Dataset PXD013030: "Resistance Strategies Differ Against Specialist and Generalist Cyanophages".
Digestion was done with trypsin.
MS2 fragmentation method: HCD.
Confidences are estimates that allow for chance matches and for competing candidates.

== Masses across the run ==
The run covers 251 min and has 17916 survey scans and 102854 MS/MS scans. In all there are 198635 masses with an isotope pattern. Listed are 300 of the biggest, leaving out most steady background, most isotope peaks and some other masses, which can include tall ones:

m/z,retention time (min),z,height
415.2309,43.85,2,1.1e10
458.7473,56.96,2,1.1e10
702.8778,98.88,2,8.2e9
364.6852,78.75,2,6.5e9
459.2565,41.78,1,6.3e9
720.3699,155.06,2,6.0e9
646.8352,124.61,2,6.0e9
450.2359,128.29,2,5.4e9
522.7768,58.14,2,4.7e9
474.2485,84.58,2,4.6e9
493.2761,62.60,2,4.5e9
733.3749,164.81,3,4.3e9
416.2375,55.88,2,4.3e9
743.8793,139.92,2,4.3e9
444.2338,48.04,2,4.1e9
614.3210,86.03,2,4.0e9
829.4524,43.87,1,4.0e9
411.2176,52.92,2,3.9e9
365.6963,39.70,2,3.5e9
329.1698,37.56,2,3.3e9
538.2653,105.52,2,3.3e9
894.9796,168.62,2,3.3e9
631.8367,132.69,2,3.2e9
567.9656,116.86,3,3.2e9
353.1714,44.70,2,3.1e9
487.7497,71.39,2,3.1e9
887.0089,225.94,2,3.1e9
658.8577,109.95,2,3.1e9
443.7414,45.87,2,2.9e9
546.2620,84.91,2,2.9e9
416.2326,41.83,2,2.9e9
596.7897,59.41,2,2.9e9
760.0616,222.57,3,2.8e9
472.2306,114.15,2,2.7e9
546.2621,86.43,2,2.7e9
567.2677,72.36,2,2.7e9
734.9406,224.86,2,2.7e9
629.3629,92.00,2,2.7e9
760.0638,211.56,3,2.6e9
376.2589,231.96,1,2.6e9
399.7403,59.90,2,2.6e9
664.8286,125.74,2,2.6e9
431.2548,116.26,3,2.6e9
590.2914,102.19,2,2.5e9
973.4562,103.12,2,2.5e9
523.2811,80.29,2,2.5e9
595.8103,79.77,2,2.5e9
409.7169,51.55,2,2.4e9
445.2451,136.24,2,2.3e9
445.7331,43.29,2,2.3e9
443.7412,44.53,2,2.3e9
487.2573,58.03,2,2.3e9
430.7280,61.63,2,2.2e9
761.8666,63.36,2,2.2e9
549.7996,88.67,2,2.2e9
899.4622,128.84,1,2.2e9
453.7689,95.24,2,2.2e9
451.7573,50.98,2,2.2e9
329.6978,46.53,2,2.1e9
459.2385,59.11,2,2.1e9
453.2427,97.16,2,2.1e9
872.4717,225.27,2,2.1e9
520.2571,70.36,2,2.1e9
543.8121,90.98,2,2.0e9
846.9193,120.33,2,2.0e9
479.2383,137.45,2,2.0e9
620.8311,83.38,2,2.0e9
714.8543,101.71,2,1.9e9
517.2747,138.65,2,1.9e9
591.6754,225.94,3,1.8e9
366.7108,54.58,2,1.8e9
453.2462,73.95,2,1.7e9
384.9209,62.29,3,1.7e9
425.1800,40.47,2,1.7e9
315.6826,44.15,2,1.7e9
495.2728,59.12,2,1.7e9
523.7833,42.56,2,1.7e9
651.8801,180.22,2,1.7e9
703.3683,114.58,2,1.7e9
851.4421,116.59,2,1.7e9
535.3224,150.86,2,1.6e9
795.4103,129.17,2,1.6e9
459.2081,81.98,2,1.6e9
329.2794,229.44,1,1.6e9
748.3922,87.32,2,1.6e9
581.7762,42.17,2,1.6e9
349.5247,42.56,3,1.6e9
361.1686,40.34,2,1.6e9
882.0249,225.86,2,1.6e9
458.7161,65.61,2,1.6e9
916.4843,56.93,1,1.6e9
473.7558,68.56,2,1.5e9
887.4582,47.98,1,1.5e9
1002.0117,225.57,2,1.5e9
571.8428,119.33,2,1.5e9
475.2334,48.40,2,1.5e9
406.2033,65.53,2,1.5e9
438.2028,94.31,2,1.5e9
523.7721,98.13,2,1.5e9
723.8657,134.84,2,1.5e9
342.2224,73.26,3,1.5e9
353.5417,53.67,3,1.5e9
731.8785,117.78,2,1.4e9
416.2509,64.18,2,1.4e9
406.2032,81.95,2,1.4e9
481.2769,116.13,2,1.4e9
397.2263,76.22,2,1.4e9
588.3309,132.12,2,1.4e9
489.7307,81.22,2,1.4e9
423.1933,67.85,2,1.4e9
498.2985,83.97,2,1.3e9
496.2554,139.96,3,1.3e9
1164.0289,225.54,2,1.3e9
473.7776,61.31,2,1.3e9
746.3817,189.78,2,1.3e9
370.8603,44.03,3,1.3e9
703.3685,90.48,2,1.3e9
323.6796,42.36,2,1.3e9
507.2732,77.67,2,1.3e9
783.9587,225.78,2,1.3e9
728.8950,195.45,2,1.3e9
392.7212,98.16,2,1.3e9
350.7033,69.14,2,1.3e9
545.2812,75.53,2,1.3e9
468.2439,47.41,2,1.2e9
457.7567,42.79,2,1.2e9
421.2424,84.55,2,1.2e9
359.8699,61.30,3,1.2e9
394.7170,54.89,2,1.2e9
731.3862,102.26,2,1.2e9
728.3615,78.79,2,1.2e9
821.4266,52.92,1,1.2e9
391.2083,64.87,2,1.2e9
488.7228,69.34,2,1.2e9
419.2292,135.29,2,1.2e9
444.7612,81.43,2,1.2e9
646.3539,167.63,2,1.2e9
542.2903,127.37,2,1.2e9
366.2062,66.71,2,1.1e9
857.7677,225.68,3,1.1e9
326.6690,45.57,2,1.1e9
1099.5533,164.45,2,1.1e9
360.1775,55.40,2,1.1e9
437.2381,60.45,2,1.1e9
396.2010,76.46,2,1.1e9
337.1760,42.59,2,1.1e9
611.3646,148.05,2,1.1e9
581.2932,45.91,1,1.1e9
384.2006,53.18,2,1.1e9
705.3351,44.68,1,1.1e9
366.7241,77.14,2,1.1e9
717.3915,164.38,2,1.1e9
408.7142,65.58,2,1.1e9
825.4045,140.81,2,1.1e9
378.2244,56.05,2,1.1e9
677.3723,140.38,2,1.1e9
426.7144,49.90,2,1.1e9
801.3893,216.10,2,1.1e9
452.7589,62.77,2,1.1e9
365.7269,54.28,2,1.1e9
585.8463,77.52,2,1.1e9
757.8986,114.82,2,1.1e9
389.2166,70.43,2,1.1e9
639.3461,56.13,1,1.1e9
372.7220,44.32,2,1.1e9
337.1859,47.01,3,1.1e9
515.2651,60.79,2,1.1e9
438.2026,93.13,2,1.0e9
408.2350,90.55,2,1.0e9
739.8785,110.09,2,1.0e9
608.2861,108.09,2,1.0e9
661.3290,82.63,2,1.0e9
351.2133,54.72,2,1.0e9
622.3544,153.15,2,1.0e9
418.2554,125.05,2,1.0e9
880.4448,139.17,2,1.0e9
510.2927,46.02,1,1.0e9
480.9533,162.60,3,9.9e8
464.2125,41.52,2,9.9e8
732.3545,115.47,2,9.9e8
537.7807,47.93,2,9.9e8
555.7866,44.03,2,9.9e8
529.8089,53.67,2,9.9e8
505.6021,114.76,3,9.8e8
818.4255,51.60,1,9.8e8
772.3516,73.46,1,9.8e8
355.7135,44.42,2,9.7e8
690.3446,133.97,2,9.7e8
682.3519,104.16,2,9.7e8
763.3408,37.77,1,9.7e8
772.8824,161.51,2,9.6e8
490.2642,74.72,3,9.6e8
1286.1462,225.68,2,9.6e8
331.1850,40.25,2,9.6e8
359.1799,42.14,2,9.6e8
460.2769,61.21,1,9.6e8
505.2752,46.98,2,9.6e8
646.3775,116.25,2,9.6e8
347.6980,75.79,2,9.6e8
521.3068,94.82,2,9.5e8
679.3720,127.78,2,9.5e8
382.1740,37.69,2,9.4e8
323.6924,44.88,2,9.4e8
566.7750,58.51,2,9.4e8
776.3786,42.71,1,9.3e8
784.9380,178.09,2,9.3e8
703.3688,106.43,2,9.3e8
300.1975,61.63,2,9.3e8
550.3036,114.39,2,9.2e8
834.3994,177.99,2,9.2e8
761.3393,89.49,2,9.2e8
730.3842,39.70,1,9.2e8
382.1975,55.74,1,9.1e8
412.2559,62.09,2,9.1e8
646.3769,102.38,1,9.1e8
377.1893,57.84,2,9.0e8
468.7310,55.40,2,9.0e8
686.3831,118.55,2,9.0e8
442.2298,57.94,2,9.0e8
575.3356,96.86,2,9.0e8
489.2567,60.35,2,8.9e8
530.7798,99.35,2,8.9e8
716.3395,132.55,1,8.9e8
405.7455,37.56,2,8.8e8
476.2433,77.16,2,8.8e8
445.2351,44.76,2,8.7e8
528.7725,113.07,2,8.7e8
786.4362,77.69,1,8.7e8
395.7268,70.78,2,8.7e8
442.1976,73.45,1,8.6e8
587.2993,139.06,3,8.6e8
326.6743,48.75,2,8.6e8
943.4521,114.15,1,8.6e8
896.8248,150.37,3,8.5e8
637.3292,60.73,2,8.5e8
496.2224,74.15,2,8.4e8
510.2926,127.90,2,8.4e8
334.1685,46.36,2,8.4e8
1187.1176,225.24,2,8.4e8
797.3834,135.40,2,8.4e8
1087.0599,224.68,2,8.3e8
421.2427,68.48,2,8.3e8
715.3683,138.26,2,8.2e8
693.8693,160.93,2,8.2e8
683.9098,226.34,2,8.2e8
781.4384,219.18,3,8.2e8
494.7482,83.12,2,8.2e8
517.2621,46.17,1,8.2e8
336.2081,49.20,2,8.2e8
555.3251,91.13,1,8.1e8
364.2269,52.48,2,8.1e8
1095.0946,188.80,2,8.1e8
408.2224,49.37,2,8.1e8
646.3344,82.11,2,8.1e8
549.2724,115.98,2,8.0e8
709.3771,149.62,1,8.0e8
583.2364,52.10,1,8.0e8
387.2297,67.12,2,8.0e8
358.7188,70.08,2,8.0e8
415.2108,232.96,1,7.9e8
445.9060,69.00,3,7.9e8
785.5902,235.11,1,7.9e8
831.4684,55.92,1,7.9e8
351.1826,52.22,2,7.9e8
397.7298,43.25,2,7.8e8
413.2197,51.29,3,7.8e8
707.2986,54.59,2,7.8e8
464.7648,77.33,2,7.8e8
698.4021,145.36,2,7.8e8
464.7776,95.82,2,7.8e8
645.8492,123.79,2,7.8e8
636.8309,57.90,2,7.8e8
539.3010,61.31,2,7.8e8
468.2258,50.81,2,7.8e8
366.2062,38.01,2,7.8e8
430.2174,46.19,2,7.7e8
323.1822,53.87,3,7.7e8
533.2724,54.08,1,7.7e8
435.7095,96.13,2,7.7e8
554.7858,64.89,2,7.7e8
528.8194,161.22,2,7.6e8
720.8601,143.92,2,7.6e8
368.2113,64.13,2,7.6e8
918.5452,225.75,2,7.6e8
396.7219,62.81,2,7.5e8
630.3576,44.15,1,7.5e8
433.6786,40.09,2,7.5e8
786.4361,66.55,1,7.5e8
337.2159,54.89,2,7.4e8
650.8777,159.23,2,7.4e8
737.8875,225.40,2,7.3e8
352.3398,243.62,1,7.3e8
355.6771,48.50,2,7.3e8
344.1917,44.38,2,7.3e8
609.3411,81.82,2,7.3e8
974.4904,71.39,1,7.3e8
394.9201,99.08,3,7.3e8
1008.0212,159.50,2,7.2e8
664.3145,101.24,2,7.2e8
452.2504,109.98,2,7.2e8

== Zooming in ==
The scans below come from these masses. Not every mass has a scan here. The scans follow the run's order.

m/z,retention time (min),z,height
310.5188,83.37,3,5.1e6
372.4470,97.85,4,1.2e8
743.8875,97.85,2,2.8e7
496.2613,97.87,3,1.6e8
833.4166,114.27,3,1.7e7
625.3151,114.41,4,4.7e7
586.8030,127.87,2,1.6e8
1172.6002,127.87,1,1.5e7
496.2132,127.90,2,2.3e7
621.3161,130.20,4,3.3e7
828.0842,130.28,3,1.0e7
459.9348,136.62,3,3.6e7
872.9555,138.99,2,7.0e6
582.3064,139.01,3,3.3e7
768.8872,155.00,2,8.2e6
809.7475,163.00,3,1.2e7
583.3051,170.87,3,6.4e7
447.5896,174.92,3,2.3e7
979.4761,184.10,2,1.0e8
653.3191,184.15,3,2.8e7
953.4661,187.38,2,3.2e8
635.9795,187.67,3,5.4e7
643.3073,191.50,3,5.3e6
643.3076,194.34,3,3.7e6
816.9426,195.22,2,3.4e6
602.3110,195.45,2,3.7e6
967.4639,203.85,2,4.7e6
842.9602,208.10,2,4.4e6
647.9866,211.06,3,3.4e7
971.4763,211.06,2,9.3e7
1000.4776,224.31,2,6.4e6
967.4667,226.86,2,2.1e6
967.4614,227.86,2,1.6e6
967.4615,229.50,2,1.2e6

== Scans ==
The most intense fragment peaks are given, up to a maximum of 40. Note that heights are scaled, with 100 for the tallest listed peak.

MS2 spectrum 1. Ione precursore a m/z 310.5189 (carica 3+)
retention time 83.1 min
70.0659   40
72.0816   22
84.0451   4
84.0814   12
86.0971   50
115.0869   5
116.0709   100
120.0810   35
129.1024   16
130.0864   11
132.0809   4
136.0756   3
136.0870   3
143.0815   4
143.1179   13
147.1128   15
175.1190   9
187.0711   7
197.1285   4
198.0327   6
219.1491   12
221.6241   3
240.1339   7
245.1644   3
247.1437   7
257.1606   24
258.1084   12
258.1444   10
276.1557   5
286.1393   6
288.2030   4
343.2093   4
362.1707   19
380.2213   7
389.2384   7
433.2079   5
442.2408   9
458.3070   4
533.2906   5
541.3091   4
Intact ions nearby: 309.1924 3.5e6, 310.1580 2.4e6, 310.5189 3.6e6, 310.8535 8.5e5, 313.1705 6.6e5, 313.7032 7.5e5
Candidate: GLRDVLEK, probability 99%
Peaks accounted for:
72.0816 imm. V
84.0451 imm. E-H2O
84.0814 imm. K-NH3
86.0971 imm. L/I
129.1024 y1-H2O
130.0864 y1-NH3
143.1179 a2
147.1128 y1
221.6241 b4++
258.1444 y2-H2O
276.1557 y2
380.2213 y6++
389.2384 y3
442.2408 b4
541.3091 b5

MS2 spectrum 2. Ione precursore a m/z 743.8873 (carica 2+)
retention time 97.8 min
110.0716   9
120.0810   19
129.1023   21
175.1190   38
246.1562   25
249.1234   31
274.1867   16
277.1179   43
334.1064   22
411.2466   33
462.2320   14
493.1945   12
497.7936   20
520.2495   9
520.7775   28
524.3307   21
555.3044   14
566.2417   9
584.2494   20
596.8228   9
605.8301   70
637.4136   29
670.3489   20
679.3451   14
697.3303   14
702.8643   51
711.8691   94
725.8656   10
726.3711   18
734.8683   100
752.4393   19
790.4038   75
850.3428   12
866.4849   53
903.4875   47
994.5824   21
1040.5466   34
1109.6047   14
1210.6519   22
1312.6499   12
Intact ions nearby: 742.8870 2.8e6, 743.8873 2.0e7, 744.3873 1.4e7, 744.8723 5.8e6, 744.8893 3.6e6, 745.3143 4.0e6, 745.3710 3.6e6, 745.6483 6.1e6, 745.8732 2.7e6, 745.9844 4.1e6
Candidate: FETDKNDLLHVR, probability 99%
Peaks accounted for:
110.0716 imm. H
120.0810 imm. F
175.1190 y1
249.1234 a2
274.1867 y2
277.1179 b2
411.2466 y3
493.1945 b4
497.7936 y8++
524.3307 y4
555.3044 y9++
596.8228 y10-H2O++
605.8301 y10++
637.4136 y5
670.3489 y11++
752.4393 y6
866.4849 y7
994.5824 y8
1109.6047 y9
1210.6519 y10
1312.6499 b11
Probably mixed in: EGM[Oxidation]IHISQLSEAR/2 at m/z 743.87, with y2 246.1562, b3 334.1064, y4 462.2320, b5 584.2494, b6 697.3303, y7 790.4038, y8 903.4875, y9 1040.5466

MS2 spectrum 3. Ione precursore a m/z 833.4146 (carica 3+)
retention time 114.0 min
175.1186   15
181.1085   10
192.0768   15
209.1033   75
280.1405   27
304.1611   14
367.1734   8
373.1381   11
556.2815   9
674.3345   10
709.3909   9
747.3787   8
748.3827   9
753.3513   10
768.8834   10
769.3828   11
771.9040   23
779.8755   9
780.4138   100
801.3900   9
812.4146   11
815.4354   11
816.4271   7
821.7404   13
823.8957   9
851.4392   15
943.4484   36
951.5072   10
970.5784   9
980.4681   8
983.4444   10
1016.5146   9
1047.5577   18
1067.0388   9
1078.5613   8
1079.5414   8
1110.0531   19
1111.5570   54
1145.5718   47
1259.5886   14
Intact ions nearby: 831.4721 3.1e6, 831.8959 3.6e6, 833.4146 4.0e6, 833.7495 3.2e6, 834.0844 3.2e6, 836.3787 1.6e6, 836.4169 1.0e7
Candidate: AHASTEGVTK[Carboxymethyl]FLNPSVAGHLM[Oxidation]EK, probability 30%
Peaks accounted for:
181.1085 a2
209.1033 b2
280.1405 b3
367.1734 b4
747.3787 b14-H2O++
753.3513 b8
801.3900 y7
1110.0531 y20++
1145.5718 y21++

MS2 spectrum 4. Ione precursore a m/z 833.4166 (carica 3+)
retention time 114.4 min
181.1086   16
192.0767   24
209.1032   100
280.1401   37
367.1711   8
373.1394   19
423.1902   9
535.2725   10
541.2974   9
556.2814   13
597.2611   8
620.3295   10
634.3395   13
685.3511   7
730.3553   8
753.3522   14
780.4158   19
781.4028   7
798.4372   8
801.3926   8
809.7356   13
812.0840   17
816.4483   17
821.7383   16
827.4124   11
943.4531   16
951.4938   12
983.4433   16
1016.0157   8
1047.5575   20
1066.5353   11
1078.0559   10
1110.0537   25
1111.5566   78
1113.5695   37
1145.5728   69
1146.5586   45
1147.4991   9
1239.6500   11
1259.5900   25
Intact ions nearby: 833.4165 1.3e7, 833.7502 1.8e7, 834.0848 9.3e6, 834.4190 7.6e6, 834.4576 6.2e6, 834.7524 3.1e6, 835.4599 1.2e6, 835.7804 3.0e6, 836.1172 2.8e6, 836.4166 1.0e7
Candidate: AHASTEGVTK[Carboxymethyl]FLNPSVAGHLM[Oxidation]EK, probability 25%
Peaks accounted for:
181.1086 a2
209.1032 b2
280.1401 b3
367.1711 b4
423.1902 y3
597.2611 b6
730.3553 y6
753.3522 b8
801.3926 y7
809.7356 y22+++
812.0840 p-CH4SO+++
827.4124 p-H2O+++
951.4938 y17++
1016.0157 y18++
1066.5353 y19++
1078.0559 y20-CH4SO++
1110.0537 y20++
1113.5695 y21-CH4SO++
1145.5728 y21++

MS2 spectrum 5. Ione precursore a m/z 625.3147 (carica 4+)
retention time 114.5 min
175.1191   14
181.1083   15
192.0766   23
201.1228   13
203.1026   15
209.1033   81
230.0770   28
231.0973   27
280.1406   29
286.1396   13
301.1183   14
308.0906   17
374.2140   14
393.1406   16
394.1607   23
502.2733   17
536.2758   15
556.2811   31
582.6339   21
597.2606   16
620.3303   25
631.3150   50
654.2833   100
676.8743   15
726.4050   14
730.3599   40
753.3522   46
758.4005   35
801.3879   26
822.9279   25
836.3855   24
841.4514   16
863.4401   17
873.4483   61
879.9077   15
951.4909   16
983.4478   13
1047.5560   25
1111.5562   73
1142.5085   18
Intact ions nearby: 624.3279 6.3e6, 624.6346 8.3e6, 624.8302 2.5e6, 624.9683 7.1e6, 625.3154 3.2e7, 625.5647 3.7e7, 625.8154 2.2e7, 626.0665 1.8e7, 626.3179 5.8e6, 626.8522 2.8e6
Candidate: AHASTEGVTK[Carboxymethyl]FLNPSVAGHLM[Oxidation]EK, probability 30%
Peaks accounted for:
181.1083 a2
201.1228 VT internal
203.1026 TE-CO internal
209.1033 b2
231.0973 TE internal
280.1406 b3
286.1396 EGV internal
536.2758 y4
582.6339 y15+++
597.2606 b6
654.2833 b7
730.3599 y6
753.3522 b8
801.3879 y7
822.9279 y14++
836.3855 b9-H2O
841.4514 y15-CH4SO++
873.4483 y15++
951.4909 y17++

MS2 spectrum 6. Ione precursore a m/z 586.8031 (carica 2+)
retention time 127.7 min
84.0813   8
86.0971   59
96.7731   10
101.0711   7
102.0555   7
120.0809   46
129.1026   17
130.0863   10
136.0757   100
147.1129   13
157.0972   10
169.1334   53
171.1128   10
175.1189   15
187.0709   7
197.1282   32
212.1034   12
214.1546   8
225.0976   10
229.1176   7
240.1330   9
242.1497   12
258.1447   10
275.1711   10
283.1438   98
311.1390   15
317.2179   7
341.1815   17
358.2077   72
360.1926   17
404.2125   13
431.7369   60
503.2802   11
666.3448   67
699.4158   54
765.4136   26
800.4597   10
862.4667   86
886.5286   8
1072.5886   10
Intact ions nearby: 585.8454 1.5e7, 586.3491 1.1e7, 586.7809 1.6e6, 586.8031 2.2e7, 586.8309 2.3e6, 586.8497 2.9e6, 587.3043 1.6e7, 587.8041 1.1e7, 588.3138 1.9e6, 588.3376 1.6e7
Candidate: YFPVYVEGAK, probability 99%
Peaks accounted for:
84.0813 imm. K-NH3
102.0555 imm. E
120.0809 imm. F
129.1026 y1-H2O
130.0863 y1-NH3
136.0757 imm. Y
147.1129 y1
169.1334 PV-CO internal
187.0709 EG internal
197.1282 PV internal
229.1176 VE internal
258.1447 y3-NH3
275.1711 y3
283.1438 a2
311.1390 b2
360.1926 PVY internal
404.2125 y4
431.7369 y8++
503.2802 y5
666.3448 y6
765.4136 y7
862.4667 y8

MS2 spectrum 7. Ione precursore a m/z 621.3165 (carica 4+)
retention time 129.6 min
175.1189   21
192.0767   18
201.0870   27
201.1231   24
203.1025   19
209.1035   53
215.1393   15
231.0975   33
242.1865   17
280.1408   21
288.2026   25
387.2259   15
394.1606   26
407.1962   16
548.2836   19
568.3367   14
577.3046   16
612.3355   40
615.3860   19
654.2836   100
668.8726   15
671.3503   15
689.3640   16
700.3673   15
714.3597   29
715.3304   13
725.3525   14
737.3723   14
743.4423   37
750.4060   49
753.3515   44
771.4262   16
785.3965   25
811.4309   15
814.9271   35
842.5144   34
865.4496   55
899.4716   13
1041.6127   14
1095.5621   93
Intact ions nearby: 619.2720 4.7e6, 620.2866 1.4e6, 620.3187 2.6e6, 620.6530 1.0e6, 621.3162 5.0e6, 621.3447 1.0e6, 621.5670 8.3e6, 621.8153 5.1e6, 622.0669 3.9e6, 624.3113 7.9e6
Candidate: AHASTEGVTK[Carboxymethyl]FLNPSVAGHLMEK, probability 35%
Peaks accounted for:
209.1035 b2
280.1408 b3
387.2259 VTK[Carboxymethyl] internal
407.1962 y3
577.3046 y15+++
654.2836 b7
714.3597 y6
725.3525 a8
753.3515 b8
785.3965 y7
814.9271 y14++
865.4496 y15++

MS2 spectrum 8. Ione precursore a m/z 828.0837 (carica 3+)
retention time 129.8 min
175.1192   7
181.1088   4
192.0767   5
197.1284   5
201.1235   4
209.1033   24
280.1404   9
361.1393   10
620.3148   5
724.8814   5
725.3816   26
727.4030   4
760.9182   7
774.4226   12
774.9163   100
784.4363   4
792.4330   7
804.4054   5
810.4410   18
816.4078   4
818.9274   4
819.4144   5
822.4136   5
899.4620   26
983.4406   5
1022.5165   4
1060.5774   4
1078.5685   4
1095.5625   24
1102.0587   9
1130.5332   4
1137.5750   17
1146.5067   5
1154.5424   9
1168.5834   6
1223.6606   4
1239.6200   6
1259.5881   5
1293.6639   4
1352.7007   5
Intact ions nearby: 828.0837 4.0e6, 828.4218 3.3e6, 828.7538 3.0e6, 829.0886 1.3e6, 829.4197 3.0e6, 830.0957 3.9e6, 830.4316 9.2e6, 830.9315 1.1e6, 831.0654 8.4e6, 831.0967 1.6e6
Candidate: AHASTEGVTK[Carboxymethyl]FLNPSVAGHLMEK, probability 25%
Peaks accounted for:
181.1088 a2
209.1033 b2
280.1404 b3
804.4054 y22+++
822.4136 p-NH3+++
1102.0587 y20++
1137.5750 y21++

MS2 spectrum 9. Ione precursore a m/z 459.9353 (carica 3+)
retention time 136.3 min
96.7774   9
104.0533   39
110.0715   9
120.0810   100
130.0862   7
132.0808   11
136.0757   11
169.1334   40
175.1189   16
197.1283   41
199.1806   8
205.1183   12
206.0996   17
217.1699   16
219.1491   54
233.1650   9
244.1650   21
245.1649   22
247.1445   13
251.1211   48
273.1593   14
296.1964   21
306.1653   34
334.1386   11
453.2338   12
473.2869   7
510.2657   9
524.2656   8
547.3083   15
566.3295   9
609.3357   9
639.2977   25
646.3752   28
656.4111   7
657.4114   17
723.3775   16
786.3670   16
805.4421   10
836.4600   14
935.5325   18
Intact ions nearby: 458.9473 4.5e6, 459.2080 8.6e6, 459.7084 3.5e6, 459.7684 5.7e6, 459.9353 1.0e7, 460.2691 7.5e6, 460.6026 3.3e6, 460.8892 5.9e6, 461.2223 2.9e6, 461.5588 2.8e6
Candidate: no peptide assigned

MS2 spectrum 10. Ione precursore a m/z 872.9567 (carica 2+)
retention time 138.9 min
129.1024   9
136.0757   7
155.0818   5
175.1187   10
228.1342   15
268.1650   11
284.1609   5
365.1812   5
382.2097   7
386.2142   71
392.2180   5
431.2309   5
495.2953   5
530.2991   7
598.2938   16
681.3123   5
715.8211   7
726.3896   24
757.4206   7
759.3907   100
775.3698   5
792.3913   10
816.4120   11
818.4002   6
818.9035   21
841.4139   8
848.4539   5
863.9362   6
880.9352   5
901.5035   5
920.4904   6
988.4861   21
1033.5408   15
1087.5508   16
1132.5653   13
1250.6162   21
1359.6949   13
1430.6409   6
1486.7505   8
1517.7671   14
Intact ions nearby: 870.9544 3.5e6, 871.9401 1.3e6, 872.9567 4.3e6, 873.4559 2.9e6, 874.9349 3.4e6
Candidate: INPGLYVFDKPDPNR, probability 99%
Peaks accounted for:
136.0757 imm. Y
155.0818 PG internal
175.1187 y1
228.1342 b2
268.1650 PGL internal
365.1812 b4-NH3
382.2097 b4
386.2142 y3
431.2309 PGLY internal
495.2953 b5
530.2991 PGLYV internal
598.2938 y5
726.3896 y6
757.4206 b7
759.3907 y13++
816.4120 y14++
841.4139 y7
988.4861 y8
1087.5508 y9
1250.6162 y10
1359.6949 b12
1517.7671 y13

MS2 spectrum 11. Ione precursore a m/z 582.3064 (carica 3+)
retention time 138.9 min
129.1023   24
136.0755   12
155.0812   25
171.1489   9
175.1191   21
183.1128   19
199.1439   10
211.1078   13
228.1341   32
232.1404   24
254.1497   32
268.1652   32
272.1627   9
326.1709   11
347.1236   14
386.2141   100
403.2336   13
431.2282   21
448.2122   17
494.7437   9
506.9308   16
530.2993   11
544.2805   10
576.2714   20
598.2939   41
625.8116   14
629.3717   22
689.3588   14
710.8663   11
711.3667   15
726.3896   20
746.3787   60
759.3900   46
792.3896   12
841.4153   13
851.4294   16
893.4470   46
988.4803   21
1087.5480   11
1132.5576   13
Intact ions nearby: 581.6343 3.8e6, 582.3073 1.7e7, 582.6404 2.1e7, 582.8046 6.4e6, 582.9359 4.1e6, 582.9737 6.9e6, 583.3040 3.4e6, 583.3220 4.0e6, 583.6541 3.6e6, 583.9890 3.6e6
The same neutral mass as scan 10, at another charge and at about the same time. Recurring here: that scan's y1, y3, y5, y6, y7, y8, y9 and y13++.
Candidate: INPGLYVFDKPDPNR, probability 99%
Peaks accounted for:
136.0755 imm. Y
155.0812 PG internal
175.1191 y1
211.1078 b2-NH3
228.1341 b2
268.1652 PGL internal
386.2141 y3
431.2282 PGLY internal
494.7437 y8++
530.2993 PGLYV internal
544.2805 y9++
598.2939 y5
625.8116 y10++
710.8663 y12++
711.3667 y12++ 13C
726.3896 y6
759.3900 y13++
841.4153 y7
988.4803 y8
1087.5480 y9

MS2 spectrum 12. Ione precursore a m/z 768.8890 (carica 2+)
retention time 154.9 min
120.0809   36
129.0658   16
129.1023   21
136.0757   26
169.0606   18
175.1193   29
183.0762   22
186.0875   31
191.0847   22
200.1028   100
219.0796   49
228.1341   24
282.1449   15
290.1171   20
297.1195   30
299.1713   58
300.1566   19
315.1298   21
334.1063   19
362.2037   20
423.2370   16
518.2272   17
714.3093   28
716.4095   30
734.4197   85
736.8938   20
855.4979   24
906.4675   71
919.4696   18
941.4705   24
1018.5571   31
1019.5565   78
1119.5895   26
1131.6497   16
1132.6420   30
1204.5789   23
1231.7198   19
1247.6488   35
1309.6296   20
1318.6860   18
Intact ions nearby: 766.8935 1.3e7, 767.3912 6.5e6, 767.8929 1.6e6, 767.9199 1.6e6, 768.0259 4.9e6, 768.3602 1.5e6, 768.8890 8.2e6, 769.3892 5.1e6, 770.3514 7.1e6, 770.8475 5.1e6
Candidate: LADAM[Oxidation]LGDPTLFTR, probability 90%
Peaks accounted for:
120.0809 imm. F
175.1193 y1
282.1449 b3-H2O
300.1566 b3
334.1063 DAM[Oxidation] internal
423.2370 y3
518.2272 b5
716.4095 y6-H2O
734.4197 y6
736.8938 p-CH4SO++
906.4675 y8
1019.5565 y9

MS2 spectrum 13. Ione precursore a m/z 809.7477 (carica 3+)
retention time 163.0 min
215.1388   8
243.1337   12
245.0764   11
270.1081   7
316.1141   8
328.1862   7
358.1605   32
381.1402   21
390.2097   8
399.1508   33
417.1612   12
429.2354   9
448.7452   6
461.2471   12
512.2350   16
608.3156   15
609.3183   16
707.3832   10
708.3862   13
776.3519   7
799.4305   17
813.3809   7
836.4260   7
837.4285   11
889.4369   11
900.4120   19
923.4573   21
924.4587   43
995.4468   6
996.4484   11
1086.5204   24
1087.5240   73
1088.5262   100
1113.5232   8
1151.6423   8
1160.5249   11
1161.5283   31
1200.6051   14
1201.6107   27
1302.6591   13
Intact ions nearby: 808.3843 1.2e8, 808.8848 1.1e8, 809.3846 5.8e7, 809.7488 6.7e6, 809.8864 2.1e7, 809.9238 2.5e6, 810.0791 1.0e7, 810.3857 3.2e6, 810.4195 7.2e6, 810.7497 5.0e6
Candidate: LR[Methyl]GESELPIAAYNVSGEYAM[Oxidation]VK, probability 15%; alternatively LRGESE[Methyl]LPIAAYNVSGEYAM[Oxidation]VK, probability 10%; alternatively LRGE[Methyl]SELPIAAYNVSGEYAM[Oxidation]VK, probability 10%
Fragments explained for the leading candidate:
448.7452 b8++
799.4305 b7
813.3809 y7
900.4120 y8
1113.5232 y10
1151.6423 b11

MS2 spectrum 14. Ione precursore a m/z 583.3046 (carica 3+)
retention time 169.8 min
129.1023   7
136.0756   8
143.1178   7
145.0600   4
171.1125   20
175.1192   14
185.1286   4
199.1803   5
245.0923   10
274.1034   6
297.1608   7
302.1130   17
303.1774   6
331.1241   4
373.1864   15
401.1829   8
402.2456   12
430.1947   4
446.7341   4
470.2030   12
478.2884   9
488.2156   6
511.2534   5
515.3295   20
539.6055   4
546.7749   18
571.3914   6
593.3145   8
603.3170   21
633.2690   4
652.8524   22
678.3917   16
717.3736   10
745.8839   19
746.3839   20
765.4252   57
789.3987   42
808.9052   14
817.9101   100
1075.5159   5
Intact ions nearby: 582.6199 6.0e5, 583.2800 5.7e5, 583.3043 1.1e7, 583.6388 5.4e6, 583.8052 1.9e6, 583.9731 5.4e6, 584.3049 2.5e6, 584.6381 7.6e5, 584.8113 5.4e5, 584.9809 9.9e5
Candidate: none found

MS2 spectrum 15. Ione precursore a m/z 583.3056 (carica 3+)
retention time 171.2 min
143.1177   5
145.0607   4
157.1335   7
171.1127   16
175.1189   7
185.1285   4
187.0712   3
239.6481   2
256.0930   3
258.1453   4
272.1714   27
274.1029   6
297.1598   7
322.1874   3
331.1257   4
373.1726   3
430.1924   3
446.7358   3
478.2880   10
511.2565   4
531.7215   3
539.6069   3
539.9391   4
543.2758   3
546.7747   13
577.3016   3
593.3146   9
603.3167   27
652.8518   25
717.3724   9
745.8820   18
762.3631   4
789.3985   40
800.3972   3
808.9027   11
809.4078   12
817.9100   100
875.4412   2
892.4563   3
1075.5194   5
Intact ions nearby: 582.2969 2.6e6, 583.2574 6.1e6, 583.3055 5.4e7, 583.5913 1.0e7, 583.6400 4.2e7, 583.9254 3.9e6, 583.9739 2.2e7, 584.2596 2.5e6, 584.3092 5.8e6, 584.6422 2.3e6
Candidate: no confident match

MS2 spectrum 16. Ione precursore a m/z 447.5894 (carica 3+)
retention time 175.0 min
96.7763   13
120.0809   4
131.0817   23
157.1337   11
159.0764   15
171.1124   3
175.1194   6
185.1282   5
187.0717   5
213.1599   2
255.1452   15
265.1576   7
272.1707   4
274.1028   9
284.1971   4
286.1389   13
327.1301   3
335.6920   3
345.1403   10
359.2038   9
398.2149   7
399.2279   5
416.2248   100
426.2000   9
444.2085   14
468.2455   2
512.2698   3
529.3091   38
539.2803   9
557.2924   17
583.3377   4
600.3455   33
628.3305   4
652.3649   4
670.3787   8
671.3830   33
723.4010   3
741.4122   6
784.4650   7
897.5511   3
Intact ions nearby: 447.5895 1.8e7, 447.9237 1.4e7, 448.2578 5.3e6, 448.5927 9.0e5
Candidate: none found

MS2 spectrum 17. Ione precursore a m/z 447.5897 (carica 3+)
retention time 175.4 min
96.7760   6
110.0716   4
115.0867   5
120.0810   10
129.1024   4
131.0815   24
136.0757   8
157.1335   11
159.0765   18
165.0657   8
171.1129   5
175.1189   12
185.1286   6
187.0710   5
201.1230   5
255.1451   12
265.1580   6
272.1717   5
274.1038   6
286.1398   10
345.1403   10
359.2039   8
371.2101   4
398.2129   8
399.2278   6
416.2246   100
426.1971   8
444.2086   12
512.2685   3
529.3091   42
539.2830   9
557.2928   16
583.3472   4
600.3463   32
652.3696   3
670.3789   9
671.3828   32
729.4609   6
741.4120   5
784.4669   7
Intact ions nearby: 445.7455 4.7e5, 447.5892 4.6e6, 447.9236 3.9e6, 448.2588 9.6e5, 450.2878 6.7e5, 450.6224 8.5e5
Candidate: no peptide assigned

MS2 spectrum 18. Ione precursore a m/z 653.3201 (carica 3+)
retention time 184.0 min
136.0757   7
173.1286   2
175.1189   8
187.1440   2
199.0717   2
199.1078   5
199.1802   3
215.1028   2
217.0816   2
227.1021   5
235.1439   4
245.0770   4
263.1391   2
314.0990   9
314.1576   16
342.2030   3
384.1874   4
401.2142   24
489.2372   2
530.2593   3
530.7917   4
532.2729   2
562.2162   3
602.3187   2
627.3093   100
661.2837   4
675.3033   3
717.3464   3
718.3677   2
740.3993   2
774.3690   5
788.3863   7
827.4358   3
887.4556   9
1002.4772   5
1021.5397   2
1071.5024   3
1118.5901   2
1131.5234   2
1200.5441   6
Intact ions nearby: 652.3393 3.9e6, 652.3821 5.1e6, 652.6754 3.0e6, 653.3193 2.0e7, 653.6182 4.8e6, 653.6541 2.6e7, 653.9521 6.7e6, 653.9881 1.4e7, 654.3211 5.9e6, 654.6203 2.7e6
Candidate: ILDLM[Oxidation]DAVDESIPEPER, probability 99%
Peaks accounted for:
175.1189 y1
199.0717 ES-H2O internal
199.1078 PE-CO internal
199.1802 a2
215.1028 VD internal
217.0816 ES internal
227.1021 PE internal
245.0770 DE internal
314.1576 y5++
342.2030 b3
384.1874 y3-NH3
401.2142 y3
489.2372 LDLM[Oxidation] internal
530.2593 y4
602.3187 b5
627.3093 y5
717.3464 b6
740.3993 y6
788.3863 b7
827.4358 y7
887.4556 b8
1002.4772 b9
1071.5024 y9
1131.5234 b10
1200.5441 b11-H2O

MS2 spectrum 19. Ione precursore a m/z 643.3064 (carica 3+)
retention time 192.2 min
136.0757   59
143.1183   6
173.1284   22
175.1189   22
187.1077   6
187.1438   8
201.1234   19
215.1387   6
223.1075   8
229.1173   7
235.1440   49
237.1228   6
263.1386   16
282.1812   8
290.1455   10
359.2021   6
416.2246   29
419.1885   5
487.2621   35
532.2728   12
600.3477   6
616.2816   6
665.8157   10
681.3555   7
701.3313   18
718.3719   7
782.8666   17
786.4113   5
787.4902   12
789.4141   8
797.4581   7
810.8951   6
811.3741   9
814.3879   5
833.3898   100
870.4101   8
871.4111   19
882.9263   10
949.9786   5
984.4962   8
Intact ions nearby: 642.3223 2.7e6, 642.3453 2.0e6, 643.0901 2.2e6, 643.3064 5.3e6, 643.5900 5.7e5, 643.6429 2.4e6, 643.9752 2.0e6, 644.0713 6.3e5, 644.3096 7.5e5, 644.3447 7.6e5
Candidate: YVTYAVFTGDASVLEDR, carrying a sodium ion in place of a proton (+21.982 Da) at an undetermined site, probability 90%
Peaks accounted for:
136.0757 imm. Y
173.1284 VT-CO internal
175.1189 y1
187.1077 SV internal
201.1234 VT internal
235.1440 a2
263.1386 b2
290.1455 y2
419.1885 y3
532.2728 y4
616.2816 y11++
665.8157 y12++
701.3313 y13++
718.3719 y6
782.8666 y14++
789.4141 y7
833.3898 y15++
882.9263 y16++

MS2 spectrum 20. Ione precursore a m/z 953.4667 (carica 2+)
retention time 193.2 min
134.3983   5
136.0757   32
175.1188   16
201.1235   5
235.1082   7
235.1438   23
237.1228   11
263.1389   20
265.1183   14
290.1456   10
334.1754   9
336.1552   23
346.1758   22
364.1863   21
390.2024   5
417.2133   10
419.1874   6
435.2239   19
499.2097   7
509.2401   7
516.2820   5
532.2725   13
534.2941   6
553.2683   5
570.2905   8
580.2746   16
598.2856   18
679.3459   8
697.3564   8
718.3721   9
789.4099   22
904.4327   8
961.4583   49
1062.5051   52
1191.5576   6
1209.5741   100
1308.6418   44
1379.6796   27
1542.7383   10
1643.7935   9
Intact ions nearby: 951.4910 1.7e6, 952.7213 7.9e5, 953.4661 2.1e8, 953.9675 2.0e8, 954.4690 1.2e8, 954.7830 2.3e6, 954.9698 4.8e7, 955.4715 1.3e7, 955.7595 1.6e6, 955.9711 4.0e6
Compared with scan 19, the neutral mass is about 21.98 Da lighter. Shared peaks include scan 19's b2, y1, y2, y3, y4, y6 and y7.
Candidate: YVTYAVFTGDASVLEDR, probability 99%
Peaks accounted for:
136.0757 imm. Y
175.1188 y1
201.1235 VT internal
235.1082 YA internal
235.1438 a2
237.1228 TY-CO internal
263.1389 b2
265.1183 TY internal
290.1456 y2
334.1754 YAV internal
336.1552 TYA internal
346.1758 b3-H2O
364.1863 b3
419.1874 y3
435.2239 VTYA internal
509.2401 b4-H2O
532.2725 y4
570.2905 a5
580.2746 b5-H2O
598.2856 b5
679.3459 b6-H2O
697.3564 b6
718.3721 y6
789.4099 y7
904.4327 y8
961.4583 y9
1062.5051 y10
1191.5576 y11-H2O
1209.5741 y11
1308.6418 y12
1379.6796 y13
1542.7383 y14
1643.7935 y15

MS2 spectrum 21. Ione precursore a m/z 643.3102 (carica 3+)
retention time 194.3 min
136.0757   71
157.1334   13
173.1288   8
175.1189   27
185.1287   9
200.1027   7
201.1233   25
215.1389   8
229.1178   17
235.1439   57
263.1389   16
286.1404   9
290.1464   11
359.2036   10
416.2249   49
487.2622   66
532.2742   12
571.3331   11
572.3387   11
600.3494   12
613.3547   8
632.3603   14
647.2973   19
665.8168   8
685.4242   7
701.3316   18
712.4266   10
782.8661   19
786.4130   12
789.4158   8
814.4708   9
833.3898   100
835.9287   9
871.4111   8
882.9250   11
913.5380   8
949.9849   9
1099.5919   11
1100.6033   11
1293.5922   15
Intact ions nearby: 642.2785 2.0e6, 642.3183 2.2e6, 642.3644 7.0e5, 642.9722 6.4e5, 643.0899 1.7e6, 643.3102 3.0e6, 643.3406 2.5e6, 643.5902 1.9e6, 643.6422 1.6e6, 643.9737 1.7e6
Same precursor as scan 19, but 2 min later. Shared peaks include scan 19's y2, y4, y7, y12++, y13++, y14++, y15++ and y16++.
Candidate: YVTYAVFTGDASVLEDR with a sodium ion in place of a proton (+21.982 Da) (unlocalised), probability 90%
Peaks accounted for:
136.0757 imm. Y
173.1288 VT-CO internal
175.1189 y1
201.1233 VT internal
235.1439 a2
263.1389 b2
290.1464 y2
532.2742 y4
665.8168 y12++
701.3316 y13++
782.8661 y14++
789.4158 y7
833.3898 y15++
882.9250 y16++

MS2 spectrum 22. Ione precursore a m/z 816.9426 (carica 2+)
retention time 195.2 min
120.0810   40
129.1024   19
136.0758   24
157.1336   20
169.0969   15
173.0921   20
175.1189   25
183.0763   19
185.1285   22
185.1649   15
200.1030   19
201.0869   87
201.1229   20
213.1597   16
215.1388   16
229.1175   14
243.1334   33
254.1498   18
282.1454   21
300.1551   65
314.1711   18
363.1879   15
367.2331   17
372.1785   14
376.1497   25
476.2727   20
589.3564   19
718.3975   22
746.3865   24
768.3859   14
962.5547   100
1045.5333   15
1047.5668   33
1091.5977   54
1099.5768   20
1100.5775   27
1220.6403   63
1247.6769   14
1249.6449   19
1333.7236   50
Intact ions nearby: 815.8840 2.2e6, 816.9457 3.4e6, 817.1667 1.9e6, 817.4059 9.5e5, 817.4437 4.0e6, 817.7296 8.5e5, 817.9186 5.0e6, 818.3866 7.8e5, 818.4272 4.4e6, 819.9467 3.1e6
Candidate: EAVLEEPYILLTDK, probability 99%
Peaks accounted for:
129.1024 y1-H2O
136.0758 imm. Y
173.0921 a2
183.0763 b2-H2O
185.1649 VL-CO internal
201.0869 b2
213.1597 VL internal
215.1388 LT internal
243.1334 LE internal
282.1454 b3-H2O
300.1551 b3
363.1879 y3
372.1785 LEE internal
476.2727 y4
589.3564 y5
962.5547 y8
1091.5977 y9
1220.6403 y10
1333.7236 y11

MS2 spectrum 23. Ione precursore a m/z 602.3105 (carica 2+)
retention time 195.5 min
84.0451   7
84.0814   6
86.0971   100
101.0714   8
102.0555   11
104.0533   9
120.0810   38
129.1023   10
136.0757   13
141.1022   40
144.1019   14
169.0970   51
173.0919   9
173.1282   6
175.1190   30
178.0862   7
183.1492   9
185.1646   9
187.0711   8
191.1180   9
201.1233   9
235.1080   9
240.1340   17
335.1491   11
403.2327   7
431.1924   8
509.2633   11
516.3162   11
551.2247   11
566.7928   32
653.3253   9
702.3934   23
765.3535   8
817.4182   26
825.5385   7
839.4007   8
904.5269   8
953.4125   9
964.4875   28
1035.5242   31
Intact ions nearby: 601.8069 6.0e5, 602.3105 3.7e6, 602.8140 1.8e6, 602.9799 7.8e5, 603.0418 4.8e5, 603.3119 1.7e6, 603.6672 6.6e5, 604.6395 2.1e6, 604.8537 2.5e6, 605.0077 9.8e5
Candidate: APAFDWLLDR, probability 99%
Peaks accounted for:
86.0971 imm. L/I
120.0810 imm. F
141.1022 a2
169.0970 b2
175.1190 y1
240.1340 b3
403.2327 y3
431.1924 PAFD internal
509.2633 y8-H2O++
516.3162 y4
566.7928 y9++
702.3934 y5
817.4182 y6
964.4875 y7
1035.5242 y8

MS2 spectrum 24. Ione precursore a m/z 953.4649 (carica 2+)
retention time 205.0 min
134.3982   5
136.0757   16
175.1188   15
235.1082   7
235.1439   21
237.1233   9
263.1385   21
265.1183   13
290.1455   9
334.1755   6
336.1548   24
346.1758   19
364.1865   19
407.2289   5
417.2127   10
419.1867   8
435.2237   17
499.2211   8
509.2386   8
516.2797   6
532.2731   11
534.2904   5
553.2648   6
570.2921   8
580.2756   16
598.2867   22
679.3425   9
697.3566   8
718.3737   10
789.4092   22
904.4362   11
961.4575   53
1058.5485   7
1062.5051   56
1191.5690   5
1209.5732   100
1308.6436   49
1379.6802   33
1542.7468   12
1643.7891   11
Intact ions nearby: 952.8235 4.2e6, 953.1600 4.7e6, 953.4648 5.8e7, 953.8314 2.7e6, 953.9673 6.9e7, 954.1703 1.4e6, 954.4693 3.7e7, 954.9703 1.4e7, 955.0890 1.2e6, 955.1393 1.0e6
The same precursor as scan 20, but 12 min later. Shared peaks include that scan's y8, y9, y10, y11, y12, y13, y14 and y15.
Candidate: YVTYAVFTGDASVLEDR, probability 99%
Peaks accounted for:
136.0757 imm. Y
175.1188 y1
235.1082 YA internal
235.1439 a2
237.1233 TY-CO internal
263.1385 b2
265.1183 TY internal
290.1455 y2
334.1755 YAV internal
336.1548 TYA internal
346.1758 b3-H2O
364.1865 b3
419.1867 y3
435.2237 VTYA internal
509.2386 b4-H2O
532.2731 y4
570.2921 a5
580.2756 b5-H2O
598.2867 b5
679.3425 b6-H2O
697.3566 b6
718.3737 y6
789.4092 y7
904.4362 y8
961.4575 y9
1062.5051 y10
1191.5690 y11-H2O
1209.5732 y11
1308.6436 y12
1379.6802 y13
1542.7468 y14
1643.7891 y15

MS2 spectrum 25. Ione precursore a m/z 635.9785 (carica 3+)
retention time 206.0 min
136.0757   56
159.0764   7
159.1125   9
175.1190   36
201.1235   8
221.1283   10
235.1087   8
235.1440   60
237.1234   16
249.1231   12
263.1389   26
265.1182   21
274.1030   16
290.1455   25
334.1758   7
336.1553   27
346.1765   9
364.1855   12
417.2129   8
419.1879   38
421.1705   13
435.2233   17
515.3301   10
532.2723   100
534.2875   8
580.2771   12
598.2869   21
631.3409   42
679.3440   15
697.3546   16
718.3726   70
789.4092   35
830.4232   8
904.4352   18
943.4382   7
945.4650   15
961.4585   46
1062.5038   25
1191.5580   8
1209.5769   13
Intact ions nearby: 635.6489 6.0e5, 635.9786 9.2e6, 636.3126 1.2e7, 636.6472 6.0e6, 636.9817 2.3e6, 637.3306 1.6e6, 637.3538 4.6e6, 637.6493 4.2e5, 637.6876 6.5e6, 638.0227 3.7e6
Same neutral mass as scan 24, at another charge. Recurring here: scan 24's y3, y4, y6, y7, y8, y9, y10 and y11.
Candidate: YVTYAVFTGDASVLEDR, probability 98%
Peaks accounted for:
136.0757 imm. Y
159.0764 TG internal
175.1190 y1
201.1235 VT internal
221.1283 FT-CO internal
235.1087 YA internal
235.1440 a2
237.1234 TY-CO internal
249.1231 FT internal
263.1389 b2
265.1182 TY internal
274.1030 TGD internal
290.1455 y2
334.1758 YAV internal
336.1553 TYA internal
346.1765 b3-H2O
364.1855 b3
419.1879 y3
421.1705 FTGD internal
435.2233 VTYA internal
532.2723 y4
580.2771 b5-H2O
598.2869 b5
631.3409 y5
679.3440 b6-H2O
697.3546 b6
718.3726 y6
789.4092 y7
904.4352 y8
943.4382 y9-H2O
945.4650 b8
961.4585 y9
1062.5038 y10
1191.5580 y11-H2O
1209.5769 y11

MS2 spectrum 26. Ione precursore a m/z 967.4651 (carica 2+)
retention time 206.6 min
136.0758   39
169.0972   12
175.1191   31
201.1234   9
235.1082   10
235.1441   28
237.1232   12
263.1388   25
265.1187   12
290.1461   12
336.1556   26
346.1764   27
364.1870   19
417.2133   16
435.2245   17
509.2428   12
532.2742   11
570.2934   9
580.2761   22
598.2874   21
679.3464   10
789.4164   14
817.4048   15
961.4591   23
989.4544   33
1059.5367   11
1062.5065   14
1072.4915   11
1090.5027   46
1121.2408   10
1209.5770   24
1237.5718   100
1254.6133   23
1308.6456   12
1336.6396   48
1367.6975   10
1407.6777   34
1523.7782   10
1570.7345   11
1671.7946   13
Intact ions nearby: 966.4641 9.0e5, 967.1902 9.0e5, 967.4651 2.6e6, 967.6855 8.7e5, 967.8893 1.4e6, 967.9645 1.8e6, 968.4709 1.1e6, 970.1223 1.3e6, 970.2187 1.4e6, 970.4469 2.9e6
Against scan 20, the neutral mass is about 28.00 Da heavier. The peaks in common include that scan's b2, b3, b5, y1, y2 and y4. Moved by the same mass: scan 20's y7 to 817.4048, y9 to 989.4544, y10 to 1090.5027, y11 to 1237.5718, y12 to 1336.6396.
Candidate: YVTYAVFTGDAS[Formyl]VLEDR, probability 60%; alternatively YVTYAVFT[Formyl]GDASVLEDR, probability 25%
Fragments explained for the leading candidate:
136.0758 imm. Y
175.1191 y1
201.1234 VT internal
235.1082 YA internal
235.1441 a2
237.1232 TY-CO internal
263.1388 b2
265.1187 TY internal
290.1461 y2
336.1556 TYA internal
346.1764 b3-H2O
364.1870 b3
435.2245 VTYA internal
509.2428 b4-H2O
532.2742 y4
570.2934 a5
580.2761 b5-H2O
598.2874 b5
679.3464 b6-H2O
817.4048 y7
989.4544 y9
1072.4915 y10-H2O
1090.5027 y10
1237.5718 y11
1336.6396 y12
1407.6777 y13
1570.7345 y14
1671.7946 y15

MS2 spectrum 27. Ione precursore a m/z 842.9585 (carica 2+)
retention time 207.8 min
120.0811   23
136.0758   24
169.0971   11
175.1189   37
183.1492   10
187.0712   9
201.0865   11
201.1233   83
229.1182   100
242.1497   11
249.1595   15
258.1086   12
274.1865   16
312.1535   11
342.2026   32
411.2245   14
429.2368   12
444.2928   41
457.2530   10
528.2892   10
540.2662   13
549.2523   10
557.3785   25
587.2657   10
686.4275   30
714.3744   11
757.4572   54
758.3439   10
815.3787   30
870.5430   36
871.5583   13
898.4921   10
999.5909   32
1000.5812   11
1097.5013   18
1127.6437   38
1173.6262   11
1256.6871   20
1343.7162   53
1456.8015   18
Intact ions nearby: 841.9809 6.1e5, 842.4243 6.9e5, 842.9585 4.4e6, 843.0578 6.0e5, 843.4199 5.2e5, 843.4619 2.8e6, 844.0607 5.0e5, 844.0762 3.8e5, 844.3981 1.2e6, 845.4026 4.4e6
Candidate: none found

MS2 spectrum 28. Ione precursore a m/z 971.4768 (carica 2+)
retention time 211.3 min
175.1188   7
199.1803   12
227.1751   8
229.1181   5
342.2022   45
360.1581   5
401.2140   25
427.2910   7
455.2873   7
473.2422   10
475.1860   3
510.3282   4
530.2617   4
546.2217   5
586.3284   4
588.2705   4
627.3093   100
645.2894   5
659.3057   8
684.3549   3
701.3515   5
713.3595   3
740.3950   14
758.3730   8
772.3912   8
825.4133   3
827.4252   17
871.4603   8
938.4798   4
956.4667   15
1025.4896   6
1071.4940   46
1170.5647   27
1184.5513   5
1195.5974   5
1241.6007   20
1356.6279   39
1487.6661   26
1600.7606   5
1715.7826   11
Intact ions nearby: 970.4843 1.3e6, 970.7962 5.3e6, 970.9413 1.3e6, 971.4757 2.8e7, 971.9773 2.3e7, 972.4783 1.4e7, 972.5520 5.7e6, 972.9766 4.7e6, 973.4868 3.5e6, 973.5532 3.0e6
Compared with scan 18, this peptide measures about 16.00 Da lighter. Shared peaks include scan 18's b3, y1, y3, y4, y5, y6, y7 and y9. Moved by the same mass: that scan's b5 to 586.3284, b6 to 701.3515, b7 to 772.3912, b8 to 871.4603.
Candidate: ILDLMDAVDESIPEPER, probability 99%
Peaks accounted for:
175.1188 y1
199.1803 a2
227.1751 b2
229.1181 LD internal
342.2022 b3
360.1581 DLM internal
401.2140 y3
427.2910 a4
455.2873 b4
473.2422 LDLM internal
475.1860 DLMD internal
530.2617 y4
586.3284 b5
627.3093 y5
701.3515 b6
740.3950 y6
772.3912 b7
827.4252 y7
871.4603 b8
956.4667 y8
1071.4940 y9
1170.5647 y10
1184.5513 b11-H2O
1241.6007 y11
1356.6279 y12
1487.6661 y13
1600.7606 y14
1715.7826 y15

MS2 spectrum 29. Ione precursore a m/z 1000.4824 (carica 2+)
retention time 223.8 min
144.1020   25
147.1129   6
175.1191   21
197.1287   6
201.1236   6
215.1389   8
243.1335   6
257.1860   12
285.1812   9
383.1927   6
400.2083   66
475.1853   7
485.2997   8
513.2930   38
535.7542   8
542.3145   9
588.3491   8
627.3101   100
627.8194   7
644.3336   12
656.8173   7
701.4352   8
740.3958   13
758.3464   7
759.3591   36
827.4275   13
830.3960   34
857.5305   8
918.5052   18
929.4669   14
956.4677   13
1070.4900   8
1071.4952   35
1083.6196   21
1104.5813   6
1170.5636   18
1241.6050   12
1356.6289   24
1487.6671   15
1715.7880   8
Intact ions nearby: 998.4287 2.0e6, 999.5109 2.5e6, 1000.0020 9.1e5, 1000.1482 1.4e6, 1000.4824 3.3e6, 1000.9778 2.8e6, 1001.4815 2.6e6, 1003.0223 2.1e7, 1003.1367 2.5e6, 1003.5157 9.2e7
Relative to scan 18, this peptide measures about 42.01 Da heavier. Shared peaks include scan 18's y1, y5, y6, y7 and y9. Shifted by that mass: scan 18's b5 to 644.3336, b6 to 759.3591, b7 to 830.3960, b8 to 929.4669.
Candidate: [Acetyl]-ILDLM[Oxidation]DAVDESIPEPER, probability 85%
Peaks accounted for:
175.1191 y1
201.1236 SI internal
627.3101 y5
644.3336 b5
740.3958 y6
759.3591 b6
827.4275 y7
830.3960 b7
929.4669 b8
956.4677 y8
1071.4952 y9
1170.5636 y10
1241.6050 y11
1356.6289 y12

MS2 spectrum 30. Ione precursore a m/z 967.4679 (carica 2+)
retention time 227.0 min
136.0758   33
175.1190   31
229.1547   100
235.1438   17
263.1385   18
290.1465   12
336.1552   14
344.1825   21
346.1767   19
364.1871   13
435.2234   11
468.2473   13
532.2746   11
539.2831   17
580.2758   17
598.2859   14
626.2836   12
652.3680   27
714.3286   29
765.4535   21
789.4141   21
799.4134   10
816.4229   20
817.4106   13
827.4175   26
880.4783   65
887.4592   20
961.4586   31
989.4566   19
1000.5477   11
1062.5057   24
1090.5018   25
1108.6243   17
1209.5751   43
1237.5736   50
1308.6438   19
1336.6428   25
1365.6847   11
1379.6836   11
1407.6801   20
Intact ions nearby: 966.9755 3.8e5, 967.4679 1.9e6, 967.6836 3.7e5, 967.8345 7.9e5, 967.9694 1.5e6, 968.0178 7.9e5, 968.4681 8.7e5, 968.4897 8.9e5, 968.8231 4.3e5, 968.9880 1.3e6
Candidate: YVTYAVFTGDAS[Formyl]VLEDR, probability 45%; alternatively YVTYAVFT[Formyl]GDASVLEDR, probability 40%
Fragments explained for the leading candidate:
136.0758 imm. Y
175.1190 y1
235.1438 a2
263.1385 b2
290.1465 y2
336.1552 TYA internal
346.1767 b3-H2O
364.1871 b3
435.2234 VTYA internal
532.2746 y4
580.2758 b5-H2O
598.2859 b5
817.4106 y7
989.4566 y9
1090.5018 y10
1237.5736 y11
1336.6428 y12
1407.6801 y13

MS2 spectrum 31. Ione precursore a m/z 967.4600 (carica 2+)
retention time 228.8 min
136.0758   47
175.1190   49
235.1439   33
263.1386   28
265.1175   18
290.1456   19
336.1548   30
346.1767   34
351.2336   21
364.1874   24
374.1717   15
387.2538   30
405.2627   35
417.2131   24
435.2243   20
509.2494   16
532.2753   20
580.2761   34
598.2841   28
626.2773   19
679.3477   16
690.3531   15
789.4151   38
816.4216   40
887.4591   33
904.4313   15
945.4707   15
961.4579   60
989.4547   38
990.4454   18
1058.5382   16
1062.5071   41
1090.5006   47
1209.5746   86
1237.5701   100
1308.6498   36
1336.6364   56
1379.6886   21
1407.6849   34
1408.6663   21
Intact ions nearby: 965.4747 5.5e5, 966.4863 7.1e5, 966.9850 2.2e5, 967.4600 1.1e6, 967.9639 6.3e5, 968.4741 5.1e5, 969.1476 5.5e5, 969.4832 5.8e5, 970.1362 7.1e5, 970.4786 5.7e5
Against scan 20, the neutral mass is about 27.99 Da heavier. The peaks in common include scan 20's b3, b5, y1, y2, y4, y7, y8 and y9. Moved by the same mass: scan 20's y10 to 1090.5006, y11 to 1237.5701, y12 to 1336.6364, y13 to 1407.6849.
Candidate: YVTYAVFT[Formyl]GDASVLEDR, probability 80%
Peaks accounted for:
136.0758 imm. Y
175.1190 y1
235.1439 a2
263.1386 b2
265.1175 TY internal
290.1456 y2
336.1548 TYA internal
346.1767 b3-H2O
364.1874 b3
435.2243 VTYA internal
532.2753 y4
580.2761 b5-H2O
598.2841 b5
679.3477 b6-H2O
789.4151 y7
904.4313 y8
961.4579 y9
1090.5006 y10
1237.5701 y11
1336.6364 y12
1407.6849 y13

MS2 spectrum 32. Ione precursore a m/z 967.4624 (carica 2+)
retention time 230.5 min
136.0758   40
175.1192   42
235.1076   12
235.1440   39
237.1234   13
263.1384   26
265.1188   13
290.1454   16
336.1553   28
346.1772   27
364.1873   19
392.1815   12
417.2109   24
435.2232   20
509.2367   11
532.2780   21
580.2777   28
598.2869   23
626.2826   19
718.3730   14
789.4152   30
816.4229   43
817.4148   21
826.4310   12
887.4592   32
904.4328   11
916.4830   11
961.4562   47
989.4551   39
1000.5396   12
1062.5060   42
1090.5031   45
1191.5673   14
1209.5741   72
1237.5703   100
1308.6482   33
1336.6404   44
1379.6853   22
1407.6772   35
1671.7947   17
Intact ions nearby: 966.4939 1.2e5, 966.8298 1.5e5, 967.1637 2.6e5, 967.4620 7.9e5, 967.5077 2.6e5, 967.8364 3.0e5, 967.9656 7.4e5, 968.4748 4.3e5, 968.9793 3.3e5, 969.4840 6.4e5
Compared with scan 20, this peptide measures about 27.99 Da heavier. The peaks in common include that scan's b5, y1, y2, y4, y6, y7, y8 and y9. Shifted by that mass: scan 20's y10 to 1090.5031, y11 to 1237.5703, y12 to 1336.6404, y13 to 1407.6772, y15 to 1671.7947.
Candidate: YVTYAVFT[Formyl]GDASVLEDR, probability 80%
Peaks accounted for:
136.0758 imm. Y
175.1192 y1
235.1076 YA internal
235.1440 a2
237.1234 TY-CO internal
263.1384 b2
265.1188 TY internal
290.1454 y2
336.1553 TYA internal
346.1772 b3-H2O
364.1873 b3
435.2232 VTYA internal
509.2367 b4-H2O
532.2780 y4
580.2777 b5-H2O
598.2869 b5
718.3730 y6
789.4152 y7
904.4328 y8
961.4562 y9
1090.5031 y10
1237.5703 y11
1336.6404 y12
1407.6772 y13
1671.7947 y15

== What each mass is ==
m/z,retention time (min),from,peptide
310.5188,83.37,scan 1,GLRDVLEK
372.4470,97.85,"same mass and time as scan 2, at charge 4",FETDKNDLLHVR
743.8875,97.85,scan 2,FETDKNDLLHVR
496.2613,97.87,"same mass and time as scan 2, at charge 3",FETDKNDLLHVR
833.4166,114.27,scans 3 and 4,AHASTEGVTK[Carboxymethyl]FLNPSVAGHLM[Oxidation]EK (only a guess)
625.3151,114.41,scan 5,AHASTEGVTK[Carboxymethyl]FLNPSVAGHLM[Oxidation]EK (only a guess)
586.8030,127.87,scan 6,YFPVYVEGAK
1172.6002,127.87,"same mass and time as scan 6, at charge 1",YFPVYVEGAK
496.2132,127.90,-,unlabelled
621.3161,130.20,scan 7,AHASTEGVTK[Carboxymethyl]FLNPSVAGHLMEK (only a guess)
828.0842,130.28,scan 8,AHASTEGVTK[Carboxymethyl]FLNPSVAGHLMEK (only a guess)
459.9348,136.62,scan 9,unlabelled
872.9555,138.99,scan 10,INPGLYVFDKPDPNR
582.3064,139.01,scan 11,INPGLYVFDKPDPNR
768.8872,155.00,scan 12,LADAM[Oxidation]LGDPTLFTR
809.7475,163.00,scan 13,LR[Methyl]GESELPIAAYNVSGEYAM[Oxidation]VK (only a guess)
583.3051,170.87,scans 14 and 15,unlabelled
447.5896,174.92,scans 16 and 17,unlabelled
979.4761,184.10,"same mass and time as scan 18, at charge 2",ILDLM[Oxidation]DAVDESIPEPER
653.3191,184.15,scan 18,ILDLM[Oxidation]DAVDESIPEPER
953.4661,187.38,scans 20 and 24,YVTYAVFTGDASVLEDR
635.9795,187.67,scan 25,YVTYAVFTGDASVLEDR
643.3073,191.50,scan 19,"YVTYAVFTGDASVLEDR, carrying a sodium ion in place of a proton (+21.982 Da) at an undetermined site"
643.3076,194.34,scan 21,"YVTYAVFTGDASVLEDR plus a sodium ion in place of a proton (+21.982 Da), site not determined"
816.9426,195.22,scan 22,EAVLEEPYILLTDK
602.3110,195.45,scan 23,APAFDWLLDR
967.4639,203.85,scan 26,YVTYAVFTGDAS[Formyl]VLEDR (site uncertain)
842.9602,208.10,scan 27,unlabelled
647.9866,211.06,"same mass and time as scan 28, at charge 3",ILDLMDAVDESIPEPER
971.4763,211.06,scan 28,ILDLMDAVDESIPEPER
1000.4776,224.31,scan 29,[Acetyl]-ILDLM[Oxidation]DAVDESIPEPER
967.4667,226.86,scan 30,YVTYAVFTGDAS[Formyl]VLEDR (site uncertain)
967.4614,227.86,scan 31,YVTYAVFT[Formyl]GDASVLEDR (uncertain)
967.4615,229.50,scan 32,YVTYAVFT[Formyl]GDASVLEDR (uncertain)